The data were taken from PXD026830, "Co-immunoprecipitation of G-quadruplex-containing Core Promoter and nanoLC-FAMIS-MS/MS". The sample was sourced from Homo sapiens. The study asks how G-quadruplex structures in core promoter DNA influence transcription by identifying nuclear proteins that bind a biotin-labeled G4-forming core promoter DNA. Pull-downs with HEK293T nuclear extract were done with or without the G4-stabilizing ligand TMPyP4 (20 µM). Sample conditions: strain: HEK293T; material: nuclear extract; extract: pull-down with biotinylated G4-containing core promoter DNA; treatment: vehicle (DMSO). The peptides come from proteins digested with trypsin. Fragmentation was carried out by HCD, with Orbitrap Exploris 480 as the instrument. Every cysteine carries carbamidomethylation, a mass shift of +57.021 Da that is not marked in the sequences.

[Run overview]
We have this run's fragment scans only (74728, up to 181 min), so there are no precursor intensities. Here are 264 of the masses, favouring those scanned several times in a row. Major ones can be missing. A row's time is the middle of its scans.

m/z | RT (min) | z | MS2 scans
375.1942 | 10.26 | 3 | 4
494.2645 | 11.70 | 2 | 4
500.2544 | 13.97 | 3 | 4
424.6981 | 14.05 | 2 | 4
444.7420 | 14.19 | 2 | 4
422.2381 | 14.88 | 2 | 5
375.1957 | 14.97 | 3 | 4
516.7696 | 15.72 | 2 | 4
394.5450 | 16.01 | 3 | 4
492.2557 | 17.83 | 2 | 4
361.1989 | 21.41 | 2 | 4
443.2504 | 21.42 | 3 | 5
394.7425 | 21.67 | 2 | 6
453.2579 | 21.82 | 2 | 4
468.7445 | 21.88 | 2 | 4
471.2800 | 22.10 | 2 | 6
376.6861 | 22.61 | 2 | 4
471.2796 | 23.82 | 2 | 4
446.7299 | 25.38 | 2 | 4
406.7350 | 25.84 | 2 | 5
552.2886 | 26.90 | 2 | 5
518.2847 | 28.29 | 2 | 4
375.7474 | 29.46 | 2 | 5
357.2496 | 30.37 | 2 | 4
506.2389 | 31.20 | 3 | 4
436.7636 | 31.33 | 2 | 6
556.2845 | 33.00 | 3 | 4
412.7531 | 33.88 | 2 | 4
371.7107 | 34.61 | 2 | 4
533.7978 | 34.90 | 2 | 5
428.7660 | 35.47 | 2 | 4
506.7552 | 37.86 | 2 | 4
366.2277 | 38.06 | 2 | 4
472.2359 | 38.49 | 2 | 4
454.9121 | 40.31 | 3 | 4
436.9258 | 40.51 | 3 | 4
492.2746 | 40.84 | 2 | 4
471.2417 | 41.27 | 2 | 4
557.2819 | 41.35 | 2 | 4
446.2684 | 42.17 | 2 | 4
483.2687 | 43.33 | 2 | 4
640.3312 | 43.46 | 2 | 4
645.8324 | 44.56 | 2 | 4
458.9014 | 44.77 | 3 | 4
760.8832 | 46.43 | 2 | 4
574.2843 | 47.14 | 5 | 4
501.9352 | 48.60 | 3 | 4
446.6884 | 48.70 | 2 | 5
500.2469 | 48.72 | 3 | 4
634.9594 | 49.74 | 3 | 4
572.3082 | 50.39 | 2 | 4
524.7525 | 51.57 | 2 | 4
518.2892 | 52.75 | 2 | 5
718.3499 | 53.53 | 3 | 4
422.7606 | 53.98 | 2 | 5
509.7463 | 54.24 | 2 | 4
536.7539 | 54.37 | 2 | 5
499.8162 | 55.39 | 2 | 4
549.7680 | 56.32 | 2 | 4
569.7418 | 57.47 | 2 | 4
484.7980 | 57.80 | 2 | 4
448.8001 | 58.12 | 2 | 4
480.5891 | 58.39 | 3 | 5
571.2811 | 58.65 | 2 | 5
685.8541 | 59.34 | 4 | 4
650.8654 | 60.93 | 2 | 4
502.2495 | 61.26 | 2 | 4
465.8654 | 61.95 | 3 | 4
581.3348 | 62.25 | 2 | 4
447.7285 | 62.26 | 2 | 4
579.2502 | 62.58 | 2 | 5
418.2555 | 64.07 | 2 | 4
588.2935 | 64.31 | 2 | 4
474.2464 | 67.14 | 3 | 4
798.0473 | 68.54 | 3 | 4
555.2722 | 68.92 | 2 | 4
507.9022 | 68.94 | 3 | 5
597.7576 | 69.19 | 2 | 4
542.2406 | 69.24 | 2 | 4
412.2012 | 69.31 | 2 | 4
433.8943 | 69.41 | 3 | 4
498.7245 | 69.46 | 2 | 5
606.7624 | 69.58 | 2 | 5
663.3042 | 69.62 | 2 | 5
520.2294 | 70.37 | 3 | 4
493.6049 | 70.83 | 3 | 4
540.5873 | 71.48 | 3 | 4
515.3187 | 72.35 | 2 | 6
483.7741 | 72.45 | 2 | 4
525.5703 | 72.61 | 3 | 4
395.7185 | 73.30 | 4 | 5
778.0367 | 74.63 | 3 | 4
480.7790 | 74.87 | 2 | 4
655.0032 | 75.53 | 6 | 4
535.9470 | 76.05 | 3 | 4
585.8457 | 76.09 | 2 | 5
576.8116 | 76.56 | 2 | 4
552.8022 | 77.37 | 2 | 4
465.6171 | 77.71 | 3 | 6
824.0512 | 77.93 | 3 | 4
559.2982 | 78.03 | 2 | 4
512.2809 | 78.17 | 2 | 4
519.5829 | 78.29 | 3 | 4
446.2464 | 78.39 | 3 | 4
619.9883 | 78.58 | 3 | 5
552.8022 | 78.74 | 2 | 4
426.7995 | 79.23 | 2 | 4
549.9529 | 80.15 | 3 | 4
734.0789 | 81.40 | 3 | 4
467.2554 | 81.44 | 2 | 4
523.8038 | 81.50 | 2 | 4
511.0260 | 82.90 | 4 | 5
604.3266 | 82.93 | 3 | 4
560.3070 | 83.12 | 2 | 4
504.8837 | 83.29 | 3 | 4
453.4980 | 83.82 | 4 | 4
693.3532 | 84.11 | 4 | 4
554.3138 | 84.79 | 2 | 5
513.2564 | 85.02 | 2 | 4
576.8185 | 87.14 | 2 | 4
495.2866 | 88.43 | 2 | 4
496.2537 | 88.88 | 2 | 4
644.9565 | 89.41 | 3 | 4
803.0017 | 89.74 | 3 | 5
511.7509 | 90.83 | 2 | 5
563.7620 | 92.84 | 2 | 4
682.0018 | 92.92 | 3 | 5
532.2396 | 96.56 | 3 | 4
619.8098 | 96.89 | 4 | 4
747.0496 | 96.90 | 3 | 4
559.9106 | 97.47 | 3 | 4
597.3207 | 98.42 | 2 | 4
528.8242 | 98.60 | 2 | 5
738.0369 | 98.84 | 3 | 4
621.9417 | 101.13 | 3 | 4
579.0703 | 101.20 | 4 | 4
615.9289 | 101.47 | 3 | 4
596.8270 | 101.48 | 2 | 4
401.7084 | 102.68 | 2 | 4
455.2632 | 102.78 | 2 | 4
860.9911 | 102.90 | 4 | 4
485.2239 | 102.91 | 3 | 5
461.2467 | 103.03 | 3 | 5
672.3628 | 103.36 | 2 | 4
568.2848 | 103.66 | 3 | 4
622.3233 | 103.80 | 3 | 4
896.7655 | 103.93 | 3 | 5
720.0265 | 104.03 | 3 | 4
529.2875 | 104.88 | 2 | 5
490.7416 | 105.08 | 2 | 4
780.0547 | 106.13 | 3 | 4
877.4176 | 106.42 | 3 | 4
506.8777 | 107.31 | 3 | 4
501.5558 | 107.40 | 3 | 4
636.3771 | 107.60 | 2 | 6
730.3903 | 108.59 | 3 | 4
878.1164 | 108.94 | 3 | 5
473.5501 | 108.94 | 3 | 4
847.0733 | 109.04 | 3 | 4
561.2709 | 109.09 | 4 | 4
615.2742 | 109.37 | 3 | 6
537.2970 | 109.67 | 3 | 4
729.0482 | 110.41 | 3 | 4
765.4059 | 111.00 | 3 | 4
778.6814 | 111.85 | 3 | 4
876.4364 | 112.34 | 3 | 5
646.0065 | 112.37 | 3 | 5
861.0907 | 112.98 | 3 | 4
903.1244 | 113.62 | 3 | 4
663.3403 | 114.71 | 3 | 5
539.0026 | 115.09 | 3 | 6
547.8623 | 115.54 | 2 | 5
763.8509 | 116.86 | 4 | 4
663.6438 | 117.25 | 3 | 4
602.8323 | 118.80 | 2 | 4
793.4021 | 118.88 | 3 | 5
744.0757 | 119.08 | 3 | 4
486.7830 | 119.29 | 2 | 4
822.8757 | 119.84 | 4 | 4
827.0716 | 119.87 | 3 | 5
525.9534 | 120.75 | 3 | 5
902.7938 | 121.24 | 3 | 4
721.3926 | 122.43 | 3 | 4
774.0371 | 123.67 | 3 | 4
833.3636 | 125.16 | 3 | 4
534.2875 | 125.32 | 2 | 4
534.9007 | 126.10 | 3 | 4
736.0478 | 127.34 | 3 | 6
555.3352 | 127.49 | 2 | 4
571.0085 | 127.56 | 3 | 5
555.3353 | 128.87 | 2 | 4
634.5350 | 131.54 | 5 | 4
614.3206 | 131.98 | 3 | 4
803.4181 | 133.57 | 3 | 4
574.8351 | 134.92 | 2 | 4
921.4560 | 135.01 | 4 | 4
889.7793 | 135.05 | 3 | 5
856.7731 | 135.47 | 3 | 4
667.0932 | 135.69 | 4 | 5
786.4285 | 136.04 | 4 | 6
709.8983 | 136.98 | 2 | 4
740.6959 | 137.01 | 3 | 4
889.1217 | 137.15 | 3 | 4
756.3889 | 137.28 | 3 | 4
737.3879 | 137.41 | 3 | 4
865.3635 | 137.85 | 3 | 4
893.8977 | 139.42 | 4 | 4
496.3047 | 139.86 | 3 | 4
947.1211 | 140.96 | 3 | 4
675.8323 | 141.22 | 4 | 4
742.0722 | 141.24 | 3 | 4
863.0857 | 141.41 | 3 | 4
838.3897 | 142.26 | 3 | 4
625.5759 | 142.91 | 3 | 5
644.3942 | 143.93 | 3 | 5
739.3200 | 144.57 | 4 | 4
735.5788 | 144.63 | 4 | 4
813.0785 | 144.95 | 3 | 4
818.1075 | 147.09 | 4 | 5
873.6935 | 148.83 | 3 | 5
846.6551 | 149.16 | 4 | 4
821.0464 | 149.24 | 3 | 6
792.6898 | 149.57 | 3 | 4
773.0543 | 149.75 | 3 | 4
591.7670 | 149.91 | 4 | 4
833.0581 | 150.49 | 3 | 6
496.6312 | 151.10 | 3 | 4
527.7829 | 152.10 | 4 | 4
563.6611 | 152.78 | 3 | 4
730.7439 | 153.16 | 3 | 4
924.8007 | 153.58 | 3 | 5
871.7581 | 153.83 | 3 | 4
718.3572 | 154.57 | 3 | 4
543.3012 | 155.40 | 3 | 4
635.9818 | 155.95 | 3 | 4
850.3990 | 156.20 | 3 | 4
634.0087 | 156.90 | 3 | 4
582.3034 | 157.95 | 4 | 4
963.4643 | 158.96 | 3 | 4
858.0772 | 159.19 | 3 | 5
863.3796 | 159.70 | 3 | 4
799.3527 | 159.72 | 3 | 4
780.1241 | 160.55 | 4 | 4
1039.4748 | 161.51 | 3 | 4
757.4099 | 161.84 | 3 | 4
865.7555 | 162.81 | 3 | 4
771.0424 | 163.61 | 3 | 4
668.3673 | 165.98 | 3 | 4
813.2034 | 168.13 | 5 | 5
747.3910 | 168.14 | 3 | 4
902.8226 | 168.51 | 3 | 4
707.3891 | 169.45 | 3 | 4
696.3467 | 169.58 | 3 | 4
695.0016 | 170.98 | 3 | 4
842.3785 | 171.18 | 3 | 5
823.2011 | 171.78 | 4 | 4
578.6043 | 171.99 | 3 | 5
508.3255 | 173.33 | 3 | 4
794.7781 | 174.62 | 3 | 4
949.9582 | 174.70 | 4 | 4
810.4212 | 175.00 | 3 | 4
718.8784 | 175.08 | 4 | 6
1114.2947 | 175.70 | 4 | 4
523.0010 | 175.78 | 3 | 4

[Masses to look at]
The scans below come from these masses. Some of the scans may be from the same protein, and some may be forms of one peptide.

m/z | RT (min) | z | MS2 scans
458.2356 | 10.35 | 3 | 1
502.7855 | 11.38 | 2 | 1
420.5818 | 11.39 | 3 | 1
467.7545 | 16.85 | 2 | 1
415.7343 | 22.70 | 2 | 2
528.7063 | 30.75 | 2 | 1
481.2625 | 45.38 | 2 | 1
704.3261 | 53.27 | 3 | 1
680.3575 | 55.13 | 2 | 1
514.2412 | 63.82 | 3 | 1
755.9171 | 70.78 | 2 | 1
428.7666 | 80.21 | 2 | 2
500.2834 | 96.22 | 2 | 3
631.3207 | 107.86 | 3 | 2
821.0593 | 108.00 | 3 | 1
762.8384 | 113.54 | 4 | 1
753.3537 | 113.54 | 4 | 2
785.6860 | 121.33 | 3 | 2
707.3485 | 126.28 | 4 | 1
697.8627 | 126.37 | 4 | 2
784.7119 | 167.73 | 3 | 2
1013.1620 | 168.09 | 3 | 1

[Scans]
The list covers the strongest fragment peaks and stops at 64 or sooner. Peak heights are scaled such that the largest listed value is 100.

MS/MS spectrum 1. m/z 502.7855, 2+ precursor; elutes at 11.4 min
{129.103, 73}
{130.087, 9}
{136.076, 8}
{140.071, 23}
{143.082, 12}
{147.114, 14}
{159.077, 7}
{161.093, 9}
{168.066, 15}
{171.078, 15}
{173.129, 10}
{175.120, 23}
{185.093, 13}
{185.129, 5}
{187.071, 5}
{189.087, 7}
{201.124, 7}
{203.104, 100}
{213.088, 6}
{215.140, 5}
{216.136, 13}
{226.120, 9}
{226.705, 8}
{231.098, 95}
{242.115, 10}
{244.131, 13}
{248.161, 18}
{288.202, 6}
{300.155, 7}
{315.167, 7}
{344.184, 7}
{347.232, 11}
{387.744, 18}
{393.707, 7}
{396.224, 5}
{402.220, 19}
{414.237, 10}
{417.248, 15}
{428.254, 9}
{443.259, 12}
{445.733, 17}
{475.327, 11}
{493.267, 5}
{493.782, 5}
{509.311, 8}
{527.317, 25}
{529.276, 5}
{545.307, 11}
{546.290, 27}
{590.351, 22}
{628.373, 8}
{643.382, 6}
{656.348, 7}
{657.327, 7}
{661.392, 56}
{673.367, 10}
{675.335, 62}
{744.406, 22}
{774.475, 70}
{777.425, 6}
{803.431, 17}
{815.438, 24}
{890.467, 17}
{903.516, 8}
Interpreted peaks:
m/z 147.114: y1
m/z 248.161: y2
m/z 347.232: y3
m/z 475.327: y4
m/z 590.351: y5
m/z 661.392: y6
m/z 774.475: y7
m/z 387.744: y7++
m/z 903.516: y8
m/z 231.098: b2
m/z 344.184: b3
m/z 129.103: y1-H2O
m/z 130.087: y1-NH3
m/z 643.382: y6-H2O
m/z 443.259: y8-H2O++
m/z 213.088: b2-H2O
m/z 203.104: a2
m/z 493.782: parent-H2O++
m/z 159.077: internal-AD-CO
m/z 173.129: internal-VT-CO
m/z 185.129: internal-LA
m/z 187.071: internal-AD
m/z 201.124: internal-VT
m/z 216.136: internal-DK-CO
m/z 244.131: internal-DK
m/z 300.155: internal-LAD
m/z 315.167: internal-ADK
m/z 414.237: internal-ADKV
m/z 428.254: internal-LADK
Matches:
  TELADKVTK (very high)

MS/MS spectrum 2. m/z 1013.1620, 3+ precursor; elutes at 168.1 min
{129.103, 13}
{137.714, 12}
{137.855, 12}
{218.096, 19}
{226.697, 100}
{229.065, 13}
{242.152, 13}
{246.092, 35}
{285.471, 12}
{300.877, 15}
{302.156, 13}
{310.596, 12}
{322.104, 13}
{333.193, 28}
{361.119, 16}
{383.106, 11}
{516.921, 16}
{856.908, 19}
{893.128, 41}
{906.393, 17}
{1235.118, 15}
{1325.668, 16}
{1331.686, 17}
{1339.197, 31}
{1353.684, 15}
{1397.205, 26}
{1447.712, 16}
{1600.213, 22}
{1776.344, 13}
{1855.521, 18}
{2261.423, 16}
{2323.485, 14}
Interpreted peaks:
m/z 333.193: y2
m/z 1325.668: y11
m/z 1339.197: y23++
m/z 893.128: y23+++
m/z 246.092: b2
m/z 361.119: b3
m/z 1447.712: b13
m/z 856.908: b15++
m/z 129.103: y1-H2O
m/z 229.065: b2-NH3
m/z 218.096: a2
Matches:
  NMDPLNDNIATLLHQSSDKFVSELWK with a sodium ion in place of a proton (+21.982 Da); the site is not settled (low)

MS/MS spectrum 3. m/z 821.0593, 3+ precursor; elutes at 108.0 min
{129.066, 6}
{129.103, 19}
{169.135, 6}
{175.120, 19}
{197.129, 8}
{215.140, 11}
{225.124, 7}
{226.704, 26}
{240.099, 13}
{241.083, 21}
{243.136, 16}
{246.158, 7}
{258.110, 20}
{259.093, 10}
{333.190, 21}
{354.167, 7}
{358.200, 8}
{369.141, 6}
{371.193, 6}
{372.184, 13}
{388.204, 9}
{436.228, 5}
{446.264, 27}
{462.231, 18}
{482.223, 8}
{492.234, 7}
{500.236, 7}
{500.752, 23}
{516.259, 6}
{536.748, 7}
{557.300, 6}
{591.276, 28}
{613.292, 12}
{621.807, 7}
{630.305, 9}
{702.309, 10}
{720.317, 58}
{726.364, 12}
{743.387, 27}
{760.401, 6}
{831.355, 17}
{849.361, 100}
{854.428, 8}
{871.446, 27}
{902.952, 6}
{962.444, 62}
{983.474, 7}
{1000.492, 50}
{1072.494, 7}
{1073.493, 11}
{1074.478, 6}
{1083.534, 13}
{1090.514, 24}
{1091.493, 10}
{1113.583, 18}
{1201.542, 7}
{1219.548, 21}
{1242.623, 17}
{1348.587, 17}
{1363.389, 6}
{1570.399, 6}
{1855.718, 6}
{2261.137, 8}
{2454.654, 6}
Interpreted peaks:
m/z 175.120: y1
m/z 246.158: y2
m/z 333.190: y3
m/z 462.231: y4
m/z 591.276: y5
m/z 720.317: y6
m/z 849.361: y7
m/z 962.444: y8
m/z 1090.514: y9
m/z 1219.548: y10
m/z 1348.587: y11
m/z 388.204: b3
m/z 516.259: b4
m/z 630.305: b5
m/z 743.387: b6
m/z 871.446: b7
m/z 436.228: b7++
m/z 1000.492: b8
m/z 500.752: b8++
m/z 1113.583: b9
m/z 557.300: b9++
m/z 1242.623: b10
m/z 621.807: b10++
m/z 702.309: y6-H2O
m/z 831.355: y7-H2O
m/z 1072.494: y9-H2O
m/z 1073.493: y9-NH3
m/z 536.748: y9-H2O++
m/z 1201.542: y10-H2O
m/z 726.364: b6-NH3
m/z 854.428: b7-NH3
m/z 983.474: b8-NH3
m/z 492.234: b8-NH3++
m/z 613.292: b10-NH3++
m/z 215.140: internal-EL-CO
m/z 225.124: internal-EL-H2O
m/z 240.099: internal-QE-H2O
m/z 241.083: internal-EE-H2O
m/z 243.136: internal-EL
m/z 258.110: internal-QE
m/z 259.093: internal-EE
m/z 371.193: internal-IQE
m/z 500.236: internal-QELE
Matches:
  KMQQNIQELEEQLEEEESAR (very high)

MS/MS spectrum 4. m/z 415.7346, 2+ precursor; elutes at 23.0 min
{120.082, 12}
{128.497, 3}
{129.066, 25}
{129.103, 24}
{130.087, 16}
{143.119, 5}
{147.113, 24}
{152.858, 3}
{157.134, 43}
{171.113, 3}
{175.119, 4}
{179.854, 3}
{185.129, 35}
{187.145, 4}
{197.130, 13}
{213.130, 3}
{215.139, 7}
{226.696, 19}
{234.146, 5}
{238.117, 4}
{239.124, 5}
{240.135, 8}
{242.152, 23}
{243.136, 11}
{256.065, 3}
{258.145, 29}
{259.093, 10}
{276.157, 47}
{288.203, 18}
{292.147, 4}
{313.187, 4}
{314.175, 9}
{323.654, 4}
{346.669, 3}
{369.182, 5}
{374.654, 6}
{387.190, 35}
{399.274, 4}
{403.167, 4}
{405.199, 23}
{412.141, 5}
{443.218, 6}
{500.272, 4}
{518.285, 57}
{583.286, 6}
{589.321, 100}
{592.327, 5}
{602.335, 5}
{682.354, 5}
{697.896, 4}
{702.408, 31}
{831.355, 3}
Interpreted peaks:
m/z 147.113: y1
m/z 276.157: y2
m/z 405.199: y3
m/z 518.285: y4
m/z 589.321: y5
m/z 702.408: y6
m/z 129.066: b2
m/z 242.152: b3
m/z 313.187: b4
m/z 129.103: y1-H2O
m/z 130.087: y1-NH3
m/z 258.145: y2-H2O
m/z 387.190: y3-H2O
m/z 500.272: y4-H2O
m/z 157.134: internal-AL-CO
m/z 185.129: internal-AL
m/z 215.139: internal-LE-CO
m/z 243.136: internal-LE
m/z 259.093: internal-EE
m/z 314.175: internal-ALE
m/z 443.218: internal-ALEE
Matches:
  GALALEEK (very high)

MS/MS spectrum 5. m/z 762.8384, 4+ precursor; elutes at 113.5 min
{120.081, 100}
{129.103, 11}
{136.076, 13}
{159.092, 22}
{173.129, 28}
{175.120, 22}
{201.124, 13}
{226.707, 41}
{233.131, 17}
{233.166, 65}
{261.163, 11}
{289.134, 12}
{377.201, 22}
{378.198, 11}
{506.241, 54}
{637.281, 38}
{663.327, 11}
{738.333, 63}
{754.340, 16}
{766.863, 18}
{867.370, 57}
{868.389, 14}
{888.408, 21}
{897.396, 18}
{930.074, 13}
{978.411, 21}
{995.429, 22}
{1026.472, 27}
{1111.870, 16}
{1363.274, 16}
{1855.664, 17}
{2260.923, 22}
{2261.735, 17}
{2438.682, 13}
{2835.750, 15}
Interpreted peaks:
m/z 175.120: y1
m/z 377.201: y3
m/z 506.241: y4
m/z 637.281: y5
m/z 738.333: y6
m/z 867.370: y7
m/z 995.429: y8
m/z 930.074: y24+++
m/z 261.163: b2
m/z 378.198: b7++
m/z 766.863: b14++
m/z 888.408: b16++
m/z 289.134: y2-NH3
m/z 978.411: y8-NH3
m/z 233.166: a2
m/z 173.129: internal-LS-CO
m/z 201.124: internal-LS
m/z 120.081: F immonium
Matches:
  FLSNGHVTIPGQQDKDMFQETMEAMR + a potassium ion in place of a proton (+37.956 Da) (site open) (low)

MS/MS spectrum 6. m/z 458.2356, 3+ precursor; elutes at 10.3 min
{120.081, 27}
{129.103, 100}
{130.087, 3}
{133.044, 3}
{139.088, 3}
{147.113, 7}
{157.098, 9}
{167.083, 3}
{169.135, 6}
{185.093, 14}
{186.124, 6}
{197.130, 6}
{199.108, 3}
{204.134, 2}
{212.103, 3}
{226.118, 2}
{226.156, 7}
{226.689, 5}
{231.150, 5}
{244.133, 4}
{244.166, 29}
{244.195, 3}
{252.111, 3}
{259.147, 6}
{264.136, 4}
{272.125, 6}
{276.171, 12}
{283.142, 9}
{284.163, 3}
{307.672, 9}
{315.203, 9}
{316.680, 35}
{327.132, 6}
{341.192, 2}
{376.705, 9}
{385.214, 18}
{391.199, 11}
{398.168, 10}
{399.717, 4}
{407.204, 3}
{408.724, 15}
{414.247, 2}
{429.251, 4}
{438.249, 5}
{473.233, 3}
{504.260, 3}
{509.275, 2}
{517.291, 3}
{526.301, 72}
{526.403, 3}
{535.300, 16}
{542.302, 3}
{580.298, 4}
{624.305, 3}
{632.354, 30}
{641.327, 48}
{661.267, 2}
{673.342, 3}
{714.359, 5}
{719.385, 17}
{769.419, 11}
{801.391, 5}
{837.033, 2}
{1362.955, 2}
Interpreted peaks:
m/z 147.113: y1
m/z 244.166: y2
m/z 307.672: y5++
m/z 129.103: b2++
m/z 186.124: b3++
m/z 130.087: y1-NH3
m/z 226.156: y2-H2O
m/z 157.098: y3-H2O++
Matches:
  KKNSDDAPWSPK (moderate)
  NVTLCGHLHHGK (very low)
More than one sequence is compatible with the scan.
Likely co-fragmented peptide: FKDPNAPK [z=2] - b2 276.171, y3 315.203, b3 391.199, y5 526.301, y6 641.327, y7 769.419

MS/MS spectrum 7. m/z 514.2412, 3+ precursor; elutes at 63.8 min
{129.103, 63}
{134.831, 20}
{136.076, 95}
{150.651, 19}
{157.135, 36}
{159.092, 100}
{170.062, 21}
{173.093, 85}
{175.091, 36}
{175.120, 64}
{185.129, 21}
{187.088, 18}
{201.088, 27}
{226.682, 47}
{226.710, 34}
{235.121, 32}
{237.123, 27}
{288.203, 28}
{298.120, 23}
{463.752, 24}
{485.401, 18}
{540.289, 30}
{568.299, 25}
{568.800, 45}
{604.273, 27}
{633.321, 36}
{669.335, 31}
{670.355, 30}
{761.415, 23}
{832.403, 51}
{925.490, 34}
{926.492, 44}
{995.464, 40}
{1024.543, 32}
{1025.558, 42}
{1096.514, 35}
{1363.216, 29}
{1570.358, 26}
Interpreted peaks:
m/z 175.120: y1
m/z 540.289: y4
m/z 669.335: y5
m/z 832.403: y6
m/z 995.464: y7
m/z 1096.514: y8
m/z 185.129: b2
m/z 604.273: y9-H2O++
m/z 157.135: a2
m/z 136.076: Y immonium
Matches:
  IAMETYYEEVHR (very high)

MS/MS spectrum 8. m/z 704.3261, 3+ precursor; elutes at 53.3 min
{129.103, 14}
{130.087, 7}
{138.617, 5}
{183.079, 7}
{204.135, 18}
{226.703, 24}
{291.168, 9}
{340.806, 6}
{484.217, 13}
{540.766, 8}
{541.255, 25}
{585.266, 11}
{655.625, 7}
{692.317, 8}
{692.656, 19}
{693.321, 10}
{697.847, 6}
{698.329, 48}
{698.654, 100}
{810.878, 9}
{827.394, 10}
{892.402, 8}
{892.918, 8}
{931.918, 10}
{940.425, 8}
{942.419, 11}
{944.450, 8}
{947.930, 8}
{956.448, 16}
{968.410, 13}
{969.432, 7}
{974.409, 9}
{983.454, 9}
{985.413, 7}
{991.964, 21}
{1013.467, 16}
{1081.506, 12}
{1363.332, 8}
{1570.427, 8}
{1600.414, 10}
Interpreted peaks:
m/z 204.135: y2
m/z 291.168: y3
m/z 827.394: y8
m/z 942.419: y9
m/z 1013.467: y10
m/z 892.402: y16++
m/z 956.448: y17++
m/z 991.964: y18++
m/z 585.266: b5
m/z 129.103: y1-H2O
m/z 130.087: y1-NH3
m/z 947.930: y17-NH3++
m/z 983.454: y18-NH3++
m/z 183.079: b2-NH3
m/z 968.410: b8-NH3
m/z 484.217: b8-H2O++
m/z 1081.506: b9-NH3
m/z 540.766: b9-H2O++
m/z 541.255: b9-NH3++
m/z 974.409: b18-NH3++
m/z 698.329: parent-H2O+++
m/z 698.654: parent-NH3+++
Matches:
  QAQQERDELADEIANSSGK + a sodium ion in place of a proton (+21.982 Da) (site open) (high)

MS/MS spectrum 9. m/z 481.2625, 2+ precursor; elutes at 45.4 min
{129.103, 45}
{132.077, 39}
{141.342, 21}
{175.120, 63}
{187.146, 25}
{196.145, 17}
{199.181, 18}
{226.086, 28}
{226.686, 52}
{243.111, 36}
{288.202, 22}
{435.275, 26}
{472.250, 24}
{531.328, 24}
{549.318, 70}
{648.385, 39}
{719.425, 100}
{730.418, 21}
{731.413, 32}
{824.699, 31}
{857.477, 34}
Interpreted peaks:
m/z 175.120: y1
m/z 288.202: y2
m/z 435.275: y3
m/z 549.318: y4
m/z 648.385: y5
m/z 719.425: y6
m/z 243.111: b2
m/z 226.086: b2-NH3
Matches:
  NQAVNFLR (very high)

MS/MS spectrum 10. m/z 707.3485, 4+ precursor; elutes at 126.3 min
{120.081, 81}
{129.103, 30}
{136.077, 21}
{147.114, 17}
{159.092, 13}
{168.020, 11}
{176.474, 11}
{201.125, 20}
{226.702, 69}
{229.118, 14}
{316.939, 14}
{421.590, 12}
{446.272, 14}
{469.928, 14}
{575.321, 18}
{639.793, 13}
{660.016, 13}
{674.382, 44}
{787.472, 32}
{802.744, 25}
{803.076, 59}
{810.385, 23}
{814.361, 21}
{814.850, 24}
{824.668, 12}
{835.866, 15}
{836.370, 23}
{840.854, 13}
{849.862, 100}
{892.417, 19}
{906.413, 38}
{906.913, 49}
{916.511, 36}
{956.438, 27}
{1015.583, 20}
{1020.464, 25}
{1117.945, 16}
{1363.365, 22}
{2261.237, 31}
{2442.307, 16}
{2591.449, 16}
Interpreted peaks:
m/z 147.114: y1
m/z 446.272: y4
m/z 575.321: y5
m/z 674.382: y6
m/z 787.472: y7
m/z 916.511: y8
m/z 1015.583: y9
m/z 849.862: b16++
m/z 906.413: b17++
m/z 1020.464: b19++
m/z 129.103: y1-H2O
m/z 840.854: b16-H2O++
m/z 201.125: internal-SL
m/z 229.118: internal-EV
m/z 120.081: F immonium
m/z 906.913: b17++ 13C
Matches:
  SGFEPASLKEEVGEEAIVELVENGKK, carrying a calcium ion in place of two protons (+37.947 Da) at an undetermined site (low)

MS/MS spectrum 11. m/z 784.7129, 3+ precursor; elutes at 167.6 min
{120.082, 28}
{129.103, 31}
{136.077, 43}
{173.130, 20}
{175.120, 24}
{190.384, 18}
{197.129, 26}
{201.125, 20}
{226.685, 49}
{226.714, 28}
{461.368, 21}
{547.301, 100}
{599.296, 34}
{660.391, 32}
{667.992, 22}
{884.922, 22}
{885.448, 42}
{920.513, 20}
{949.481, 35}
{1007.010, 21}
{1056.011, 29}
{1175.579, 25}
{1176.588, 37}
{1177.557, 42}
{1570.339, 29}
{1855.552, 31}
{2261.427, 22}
Interpreted peaks:
m/z 175.120: y1
m/z 547.301: y5
m/z 660.391: y6
m/z 949.481: y9
m/z 1175.579: y11
m/z 884.922: y16++
m/z 1056.011: y19++
m/z 1177.557: b10
m/z 120.082: F immonium
Matches:
  QLENVLDDLDPESAMLPAGFR with a sodium ion in place of a proton (+21.982 Da); the site is not settled (low)

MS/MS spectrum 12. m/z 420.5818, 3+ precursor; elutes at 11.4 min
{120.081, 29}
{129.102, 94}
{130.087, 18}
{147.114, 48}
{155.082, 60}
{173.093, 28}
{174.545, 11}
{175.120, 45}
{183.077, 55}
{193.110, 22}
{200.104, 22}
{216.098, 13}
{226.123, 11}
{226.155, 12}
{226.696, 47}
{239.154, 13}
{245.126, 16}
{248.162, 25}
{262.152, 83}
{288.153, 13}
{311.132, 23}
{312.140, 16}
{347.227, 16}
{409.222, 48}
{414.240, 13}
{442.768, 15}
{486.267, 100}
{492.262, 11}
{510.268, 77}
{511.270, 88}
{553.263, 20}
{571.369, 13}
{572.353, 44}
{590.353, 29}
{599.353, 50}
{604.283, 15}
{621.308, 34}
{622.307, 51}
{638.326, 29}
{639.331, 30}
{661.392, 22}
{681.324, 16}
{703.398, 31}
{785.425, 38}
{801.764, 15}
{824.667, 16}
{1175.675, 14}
Relative to scan 1, the neutral mass is about 255.17 Da heavier. Recurring here: scan 1's y1, y2, y3, y5 and y6. Shifted by that mass: scan 1's b2 to 486.267 (b4 here), b3 to 599.353 (b5 here).
Interpreted peaks:
m/z 147.114: y1
m/z 248.162: y2
m/z 347.227: y3
m/z 590.353: y5
m/z 661.392: y6
m/z 486.267: b4
m/z 599.353: b5
m/z 785.425: b7
m/z 129.102: y1-H2O
m/z 130.087: y1-NH3
m/z 239.154: b2-NH3
m/z 120.081: b2-NH3++
m/z 414.240: internal-ADKV
Matches:
  VRTELADKVTK (very high)

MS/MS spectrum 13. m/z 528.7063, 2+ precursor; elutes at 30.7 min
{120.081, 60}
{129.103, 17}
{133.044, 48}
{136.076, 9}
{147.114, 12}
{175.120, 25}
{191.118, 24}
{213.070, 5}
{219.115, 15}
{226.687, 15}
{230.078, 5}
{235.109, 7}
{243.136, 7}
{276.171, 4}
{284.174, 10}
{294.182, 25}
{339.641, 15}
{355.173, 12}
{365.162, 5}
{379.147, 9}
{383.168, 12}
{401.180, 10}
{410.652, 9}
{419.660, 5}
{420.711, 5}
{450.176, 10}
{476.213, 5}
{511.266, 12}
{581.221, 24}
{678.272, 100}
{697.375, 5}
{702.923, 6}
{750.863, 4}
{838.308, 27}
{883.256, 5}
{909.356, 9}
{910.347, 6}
Interpreted peaks:
m/z 175.120: y1
m/z 450.176: y3
m/z 581.221: y4
m/z 678.272: y5
m/z 339.641: y5++
m/z 838.308: y6
m/z 419.660: y6++
m/z 219.115: b2
m/z 379.147: b3
m/z 410.652: y6-H2O++
m/z 191.118: a2
m/z 120.081: F immonium
m/z 133.044: C(cam) immonium
Matches:
  FACPMCDR (very high)

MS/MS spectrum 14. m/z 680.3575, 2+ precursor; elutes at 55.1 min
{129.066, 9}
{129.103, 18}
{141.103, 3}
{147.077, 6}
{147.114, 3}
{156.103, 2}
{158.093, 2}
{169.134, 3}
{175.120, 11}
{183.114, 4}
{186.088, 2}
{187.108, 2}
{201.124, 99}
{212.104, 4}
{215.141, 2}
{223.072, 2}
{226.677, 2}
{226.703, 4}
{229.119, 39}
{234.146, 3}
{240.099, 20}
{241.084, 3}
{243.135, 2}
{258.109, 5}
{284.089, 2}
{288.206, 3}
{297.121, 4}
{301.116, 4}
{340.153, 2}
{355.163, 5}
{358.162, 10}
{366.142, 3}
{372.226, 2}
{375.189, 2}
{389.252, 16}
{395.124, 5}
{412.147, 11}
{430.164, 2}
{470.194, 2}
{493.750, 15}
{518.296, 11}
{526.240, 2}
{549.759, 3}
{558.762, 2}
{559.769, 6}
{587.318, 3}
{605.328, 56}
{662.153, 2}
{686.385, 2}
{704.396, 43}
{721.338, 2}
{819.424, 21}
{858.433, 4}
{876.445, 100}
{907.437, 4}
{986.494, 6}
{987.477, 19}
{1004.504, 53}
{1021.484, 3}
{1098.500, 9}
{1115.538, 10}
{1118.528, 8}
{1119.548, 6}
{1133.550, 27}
Interpreted peaks:
m/z 147.114: y1
m/z 234.146: y2
m/z 907.437: y7
m/z 1021.484: y8
m/z 1118.528: y9
m/z 559.769: y9++
m/z 129.103: y1-H2O
Matches:
  KLPNWQMEVSK (low)
Likely co-fragmented peptide: DLEQGDVSETIR [z=2] - y1 175.120, b2 229.119, y2 288.206, b3 358.162, y3 389.252, y4 518.296, y5 605.328, y6 704.396, y7 819.424, y8 876.445, y9 1004.504, y10 1133.550

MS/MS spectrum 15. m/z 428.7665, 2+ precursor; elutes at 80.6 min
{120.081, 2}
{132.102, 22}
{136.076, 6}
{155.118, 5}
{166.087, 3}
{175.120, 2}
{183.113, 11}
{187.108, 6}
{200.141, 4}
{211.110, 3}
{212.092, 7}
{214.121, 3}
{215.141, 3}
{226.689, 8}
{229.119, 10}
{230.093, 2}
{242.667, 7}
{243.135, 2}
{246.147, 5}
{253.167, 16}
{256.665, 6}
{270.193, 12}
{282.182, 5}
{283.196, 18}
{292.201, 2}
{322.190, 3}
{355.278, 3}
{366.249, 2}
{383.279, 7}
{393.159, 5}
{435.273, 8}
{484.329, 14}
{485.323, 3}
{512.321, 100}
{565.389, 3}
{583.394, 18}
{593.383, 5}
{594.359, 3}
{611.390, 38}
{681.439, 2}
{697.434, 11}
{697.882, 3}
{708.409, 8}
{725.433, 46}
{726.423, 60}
Interpreted peaks:
m/z 132.102: y1
m/z 246.147: y2
m/z 270.193: b2
m/z 383.279: b3
m/z 512.321: b4
m/z 256.665: b4++
m/z 611.390: b5
m/z 725.433: b6
m/z 229.119: y2-NH3
m/z 726.423: y6-NH3
m/z 253.167: b2-NH3
m/z 366.249: b3-NH3
m/z 593.383: b5-H2O
m/z 594.359: b5-NH3
m/z 708.409: b6-NH3
m/z 484.329: a4
m/z 583.394: a5
m/z 697.434: a6
m/z 214.121: internal-VN
m/z 215.141: internal-LE-CO
m/z 243.135: internal-LE
Matches:
  LRLEVNL (high)

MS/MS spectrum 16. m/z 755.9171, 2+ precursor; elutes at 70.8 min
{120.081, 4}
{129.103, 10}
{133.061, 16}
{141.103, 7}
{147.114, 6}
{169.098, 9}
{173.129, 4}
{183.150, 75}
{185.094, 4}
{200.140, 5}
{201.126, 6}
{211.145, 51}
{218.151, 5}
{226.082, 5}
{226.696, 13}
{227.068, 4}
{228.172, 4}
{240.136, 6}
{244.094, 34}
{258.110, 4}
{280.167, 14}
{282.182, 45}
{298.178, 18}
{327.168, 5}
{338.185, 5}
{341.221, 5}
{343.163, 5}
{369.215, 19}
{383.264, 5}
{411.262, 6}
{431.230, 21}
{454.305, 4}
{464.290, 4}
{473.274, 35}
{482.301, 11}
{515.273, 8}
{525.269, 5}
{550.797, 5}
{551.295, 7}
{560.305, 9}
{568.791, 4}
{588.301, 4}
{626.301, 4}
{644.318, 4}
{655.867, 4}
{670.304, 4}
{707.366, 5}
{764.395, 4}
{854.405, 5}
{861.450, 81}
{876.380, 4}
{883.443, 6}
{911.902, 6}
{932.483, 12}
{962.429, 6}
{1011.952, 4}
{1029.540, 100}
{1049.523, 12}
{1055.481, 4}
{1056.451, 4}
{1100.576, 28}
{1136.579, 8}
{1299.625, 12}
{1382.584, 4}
Interpreted peaks:
m/z 147.114: y1
m/z 218.151: y2
m/z 473.274: y5
m/z 560.305: y6
m/z 707.366: y7
m/z 764.395: y8
m/z 861.450: y9
m/z 431.230: y9++
m/z 932.483: y10
m/z 1029.540: y11
m/z 515.273: y11++
m/z 1100.576: y12
m/z 550.797: y12++
m/z 655.867: y14++
m/z 201.126: b2
m/z 298.178: b3
m/z 411.262: b4
m/z 482.301: b5
m/z 129.103: y1-H2O
m/z 200.140: y2-H2O
m/z 280.167: b3-H2O
m/z 464.290: b5-H2O
m/z 173.129: a2
m/z 383.264: a4
m/z 454.305: a5
m/z 141.103: internal-AP-CO
m/z 169.098: internal-AP
m/z 183.150: internal-PI-CO
m/z 185.094: internal-SP
m/z 211.145: internal-PI
m/z 240.136: internal-APA
m/z 282.182: internal-PIA
m/z 327.168: internal-PSAA
m/z 343.163: internal-SPSA
m/z 369.215: internal-SPIA
m/z 120.081: F immonium
Matches:
  LSPIAPAPGFSPSAAK (very high)

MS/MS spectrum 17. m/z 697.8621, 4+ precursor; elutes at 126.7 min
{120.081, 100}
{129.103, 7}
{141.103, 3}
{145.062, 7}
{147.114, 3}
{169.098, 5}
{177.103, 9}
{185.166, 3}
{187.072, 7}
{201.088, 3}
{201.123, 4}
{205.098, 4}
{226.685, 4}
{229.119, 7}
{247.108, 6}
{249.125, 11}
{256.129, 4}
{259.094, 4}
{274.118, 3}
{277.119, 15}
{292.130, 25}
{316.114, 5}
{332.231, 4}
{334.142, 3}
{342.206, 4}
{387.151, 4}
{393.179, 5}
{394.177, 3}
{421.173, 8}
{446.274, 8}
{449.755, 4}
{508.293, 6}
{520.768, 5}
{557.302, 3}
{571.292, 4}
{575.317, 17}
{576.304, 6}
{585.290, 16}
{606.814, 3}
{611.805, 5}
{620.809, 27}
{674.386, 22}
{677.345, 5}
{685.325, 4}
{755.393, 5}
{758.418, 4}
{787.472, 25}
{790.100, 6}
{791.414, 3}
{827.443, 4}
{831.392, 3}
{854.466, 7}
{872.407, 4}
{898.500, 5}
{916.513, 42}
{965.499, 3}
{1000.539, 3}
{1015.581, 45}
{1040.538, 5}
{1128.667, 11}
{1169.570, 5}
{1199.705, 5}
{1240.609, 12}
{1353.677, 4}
Interpreted peaks:
m/z 147.114: y1
m/z 332.231: y3
m/z 446.274: y4
m/z 575.317: y5
m/z 674.386: y6
m/z 787.472: y7
m/z 916.513: y8
m/z 1015.581: y9
m/z 508.293: y9++
m/z 1128.667: y10
m/z 1199.705: y11
m/z 1000.539: y18++
m/z 790.100: y22+++
m/z 145.062: b2
m/z 292.130: b3
m/z 421.173: b4
m/z 129.103: y1-H2O
m/z 557.302: y5-H2O
m/z 898.500: y8-H2O
m/z 449.755: y8-H2O++
m/z 274.118: b3-H2O
m/z 393.179: a4
m/z 141.103: internal-PA-CO
m/z 169.098: internal-PA
m/z 177.103: internal-GF-CO
m/z 187.072: internal-GE
m/z 201.088: internal-EA
m/z 201.123: internal-SL
m/z 205.098: internal-GF
m/z 229.119: internal-EV
m/z 249.125: internal-FE-CO
m/z 256.129: internal-PAS
m/z 259.094: internal-EE
m/z 277.119: internal-FE
m/z 316.114: internal-GEE
m/z 334.142: internal-GFE
m/z 342.206: internal-IVE
m/z 387.151: internal-GEEA
m/z 120.081: F immonium
Matches:
  SGFEPASLKEEVGEEAIVELVENGKK (very high)

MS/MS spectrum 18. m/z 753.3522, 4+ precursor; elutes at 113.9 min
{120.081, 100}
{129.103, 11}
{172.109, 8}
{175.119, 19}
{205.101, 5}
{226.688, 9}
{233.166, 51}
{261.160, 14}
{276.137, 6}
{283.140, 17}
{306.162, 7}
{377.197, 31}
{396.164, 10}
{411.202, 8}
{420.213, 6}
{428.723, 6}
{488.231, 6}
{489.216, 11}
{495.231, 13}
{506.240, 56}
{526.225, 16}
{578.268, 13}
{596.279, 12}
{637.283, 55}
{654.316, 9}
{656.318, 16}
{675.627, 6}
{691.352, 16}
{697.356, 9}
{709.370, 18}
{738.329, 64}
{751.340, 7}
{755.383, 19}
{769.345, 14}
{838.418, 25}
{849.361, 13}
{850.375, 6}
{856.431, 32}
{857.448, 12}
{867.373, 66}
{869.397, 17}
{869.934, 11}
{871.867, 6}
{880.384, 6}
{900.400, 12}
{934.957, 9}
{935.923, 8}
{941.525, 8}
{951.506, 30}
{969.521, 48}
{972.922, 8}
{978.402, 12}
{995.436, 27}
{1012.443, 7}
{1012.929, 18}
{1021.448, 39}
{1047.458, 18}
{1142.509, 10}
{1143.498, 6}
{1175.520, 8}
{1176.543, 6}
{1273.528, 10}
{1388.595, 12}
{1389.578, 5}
Interpreted peaks:
m/z 175.119: y1
m/z 306.162: y2
m/z 377.197: y3
m/z 506.240: y4
m/z 637.283: y5
m/z 738.329: y6
m/z 867.373: y7
m/z 995.436: y8
m/z 1142.509: y9
m/z 1273.528: y10
m/z 880.384: y14++
m/z 972.922: y16++
m/z 1021.448: y17++
m/z 261.160: b2
m/z 656.318: b6
m/z 755.383: b7
m/z 856.431: b8
m/z 428.723: b8++
m/z 969.521: b9
m/z 934.957: b17++
m/z 488.231: y4-H2O
m/z 489.216: y4-NH3
m/z 849.361: y7-H2O
m/z 978.402: y8-NH3
m/z 871.867: y14-NH3++
m/z 1012.443: y17-H2O++
m/z 1012.929: y17-NH3++
m/z 838.418: b8-H2O
m/z 420.213: b8-NH3++
m/z 951.506: b9-H2O
m/z 233.166: a2
m/z 941.525: a9
m/z 276.137: internal-FQ
m/z 283.140: internal-PGQ
m/z 396.164: internal-SNGH
m/z 411.202: internal-PGQQ
m/z 526.225: internal-PGQQD
m/z 120.081: F immonium
Matches:
  FLSNGHVTIPGQQDKDMFQETMEAMR (very high)

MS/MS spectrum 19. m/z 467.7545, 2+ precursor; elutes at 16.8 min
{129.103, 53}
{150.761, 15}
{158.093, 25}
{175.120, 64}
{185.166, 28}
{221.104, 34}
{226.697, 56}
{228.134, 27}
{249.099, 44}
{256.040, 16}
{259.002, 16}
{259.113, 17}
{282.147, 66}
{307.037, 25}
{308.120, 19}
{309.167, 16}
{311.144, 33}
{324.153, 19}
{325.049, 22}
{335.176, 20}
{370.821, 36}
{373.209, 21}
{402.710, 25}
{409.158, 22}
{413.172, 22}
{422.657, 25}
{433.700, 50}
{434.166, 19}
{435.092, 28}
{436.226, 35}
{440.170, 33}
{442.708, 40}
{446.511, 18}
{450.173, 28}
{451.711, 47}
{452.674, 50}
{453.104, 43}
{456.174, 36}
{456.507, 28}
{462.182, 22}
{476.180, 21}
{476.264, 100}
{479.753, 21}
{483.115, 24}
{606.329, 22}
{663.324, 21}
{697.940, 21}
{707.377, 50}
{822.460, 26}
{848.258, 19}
Interpreted peaks:
m/z 335.176: y3
m/z 436.226: y4
m/z 606.329: y6
m/z 707.377: y7
m/z 228.134: b2
m/z 129.103: y1-H2O
Matches:
  VQTAVTMGK (moderate)

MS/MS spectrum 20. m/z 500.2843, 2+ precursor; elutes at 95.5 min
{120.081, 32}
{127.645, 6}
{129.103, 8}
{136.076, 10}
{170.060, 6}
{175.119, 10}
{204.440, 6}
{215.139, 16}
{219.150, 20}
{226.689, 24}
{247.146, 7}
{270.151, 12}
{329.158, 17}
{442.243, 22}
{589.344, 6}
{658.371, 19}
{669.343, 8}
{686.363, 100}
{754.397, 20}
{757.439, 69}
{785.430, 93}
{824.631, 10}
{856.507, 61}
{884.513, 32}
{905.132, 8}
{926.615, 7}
Interpreted peaks:
m/z 215.139: y2
m/z 329.158: b3
m/z 442.243: b4
m/z 270.151: b5++
m/z 686.363: b6
m/z 785.430: b7
m/z 669.343: b6-NH3
m/z 658.371: a6
m/z 757.439: a7
m/z 219.150: internal-FV-CO
m/z 247.146: internal-FV
m/z 120.081: F immonium
Matches:
  RGDLPFVVP (very high)

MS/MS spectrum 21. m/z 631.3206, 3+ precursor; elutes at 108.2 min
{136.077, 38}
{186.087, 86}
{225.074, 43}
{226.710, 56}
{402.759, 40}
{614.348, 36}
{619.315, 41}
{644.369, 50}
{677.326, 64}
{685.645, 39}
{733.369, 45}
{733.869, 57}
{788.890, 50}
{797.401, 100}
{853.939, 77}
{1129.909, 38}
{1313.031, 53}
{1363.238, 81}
Interpreted peaks:
m/z 644.369: y5
m/z 619.315: y10++
m/z 733.369: y12++
m/z 797.401: y13++
m/z 853.939: y14++
m/z 186.087: b2
m/z 788.890: y13-NH3++
m/z 733.869: y12++ 13C
Matches:
  ANLQIDQINTDLNLER + a sodium ion in place of a proton (+21.982 Da) (site open) (low)

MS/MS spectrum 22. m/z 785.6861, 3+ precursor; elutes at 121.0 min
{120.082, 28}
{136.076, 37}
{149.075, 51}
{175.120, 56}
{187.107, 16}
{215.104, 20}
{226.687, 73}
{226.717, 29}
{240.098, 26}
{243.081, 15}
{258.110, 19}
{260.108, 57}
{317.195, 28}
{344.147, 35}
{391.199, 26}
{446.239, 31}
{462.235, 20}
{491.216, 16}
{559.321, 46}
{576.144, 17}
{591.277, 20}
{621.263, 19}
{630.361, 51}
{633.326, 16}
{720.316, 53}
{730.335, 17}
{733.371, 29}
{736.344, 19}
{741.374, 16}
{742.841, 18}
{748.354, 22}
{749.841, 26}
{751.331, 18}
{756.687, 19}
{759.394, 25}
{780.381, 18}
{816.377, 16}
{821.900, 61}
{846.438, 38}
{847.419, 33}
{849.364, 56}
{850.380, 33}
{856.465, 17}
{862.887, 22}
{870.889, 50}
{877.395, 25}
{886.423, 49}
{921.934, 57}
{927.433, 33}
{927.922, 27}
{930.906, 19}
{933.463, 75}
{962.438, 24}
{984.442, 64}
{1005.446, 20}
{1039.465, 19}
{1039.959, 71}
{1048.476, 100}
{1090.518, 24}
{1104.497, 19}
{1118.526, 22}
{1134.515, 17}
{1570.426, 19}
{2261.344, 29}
Compared with scan 3, the neutral mass is about 106.12 Da lighter. Recurring here: scan 3's y1, y4, y5, y6, y7, y8 and y9.
Interpreted peaks:
m/z 175.120: y1
m/z 462.235: y4
m/z 591.277: y5
m/z 720.316: y6
m/z 849.364: y7
m/z 962.438: y8
m/z 1090.518: y9
m/z 621.263: y10++
m/z 870.889: y14++
m/z 927.433: y15++
m/z 984.442: y16++
m/z 1048.476: y17++
m/z 260.108: b2
m/z 1039.465: y17-H2O++
m/z 1039.959: y17-NH3++
m/z 243.081: b2-NH3
Matches:
  MQQNIQELEEQLEEEESAR with a sodium ion in place of a proton (+21.982 Da); the site is not settled (high)

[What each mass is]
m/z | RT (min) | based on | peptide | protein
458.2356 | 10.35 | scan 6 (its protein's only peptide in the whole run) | KKNSDDAPWSPK (uncertain) | PHF8, if the peptide is right (rests on one peptide)
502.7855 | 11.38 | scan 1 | TELADKVTK | MYH9
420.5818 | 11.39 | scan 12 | VRTELADKVTK | MYH9
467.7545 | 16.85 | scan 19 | VQTAVTMGK (uncertain) | CHMP1B, if the peptide is right
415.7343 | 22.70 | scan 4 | GALALEEK | MYH9
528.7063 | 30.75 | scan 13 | FACPMCDR | KLF10
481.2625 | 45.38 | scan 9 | NQAVNFLR | CHMP1B
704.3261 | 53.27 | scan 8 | QAQQERDELADEIANSSGK with a sodium ion in place of a proton (+21.982 Da); the site is not settled | MYH9
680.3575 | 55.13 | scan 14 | KLPNWQMEVSK (uncertain) | KLF10, if the peptide is right
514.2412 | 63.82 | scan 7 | IAMETYYEEVHR | IQCE
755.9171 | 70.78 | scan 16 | LSPIAPAPGFSPSAAK | KLF10
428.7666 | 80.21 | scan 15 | LRLEVNL | MYH9
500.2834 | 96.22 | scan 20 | RGDLPFVVP | MYH9
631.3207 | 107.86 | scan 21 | ANLQIDQINTDLNLER plus a sodium ion in place of a proton (+21.982 Da), site not determined (only a guess) | MYH9, if the peptide is right
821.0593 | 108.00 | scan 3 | KMQQNIQELEEQLEEEESAR | MYH9
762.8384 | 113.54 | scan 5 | FLSNGHVTIPGQQDKDMFQETMEAMR with a potassium ion in place of a proton (+37.956 Da) (unlocalised) (only a guess) | MYH9, if the peptide is right
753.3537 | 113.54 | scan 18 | FLSNGHVTIPGQQDKDMFQETMEAMR | MYH9
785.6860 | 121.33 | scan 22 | MQQNIQELEEQLEEEESAR plus a sodium ion in place of a proton (+21.982 Da), site not determined | MYH9
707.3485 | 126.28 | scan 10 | SGFEPASLKEEVGEEAIVELVENGKK with a calcium ion in place of two protons (+37.947 Da); the site is not settled (only a guess) | MYH9, if the peptide is right
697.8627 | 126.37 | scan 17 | SGFEPASLKEEVGEEAIVELVENGKK | MYH9
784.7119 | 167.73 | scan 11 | QLENVLDDLDPESAMLPAGFR plus a sodium ion in place of a proton (+21.982 Da), site not determined (only a guess) | TMOD2, if the peptide is right
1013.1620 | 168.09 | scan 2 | NMDPLNDNIATLLHQSSDKFVSELWK and a sodium ion in place of a proton (+21.982 Da), position not fixed by the fragments (only a guess) | MYH9, if the peptide is right

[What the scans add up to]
- Scans 1, 3, 4, 8, 12, 15, 17, 18, 20 and 22: 10 peptides of Myosin-9 (MYH9, P35579). These scans cover residues 39-64, 302-327, 940-959, 1267-1277, 1556-1562, 1698-1724 and 1923-1931 of its 1960 residues. Scans 2, 5, 10 and 21 may belong here too.
- Scans 13 and 16: 2 peptides of Krueppel-like factor 10 (KLF10, Q13118). These scans cover residues 341-356 and 429-436 of its 480 residues. Scan 14 may belong here too.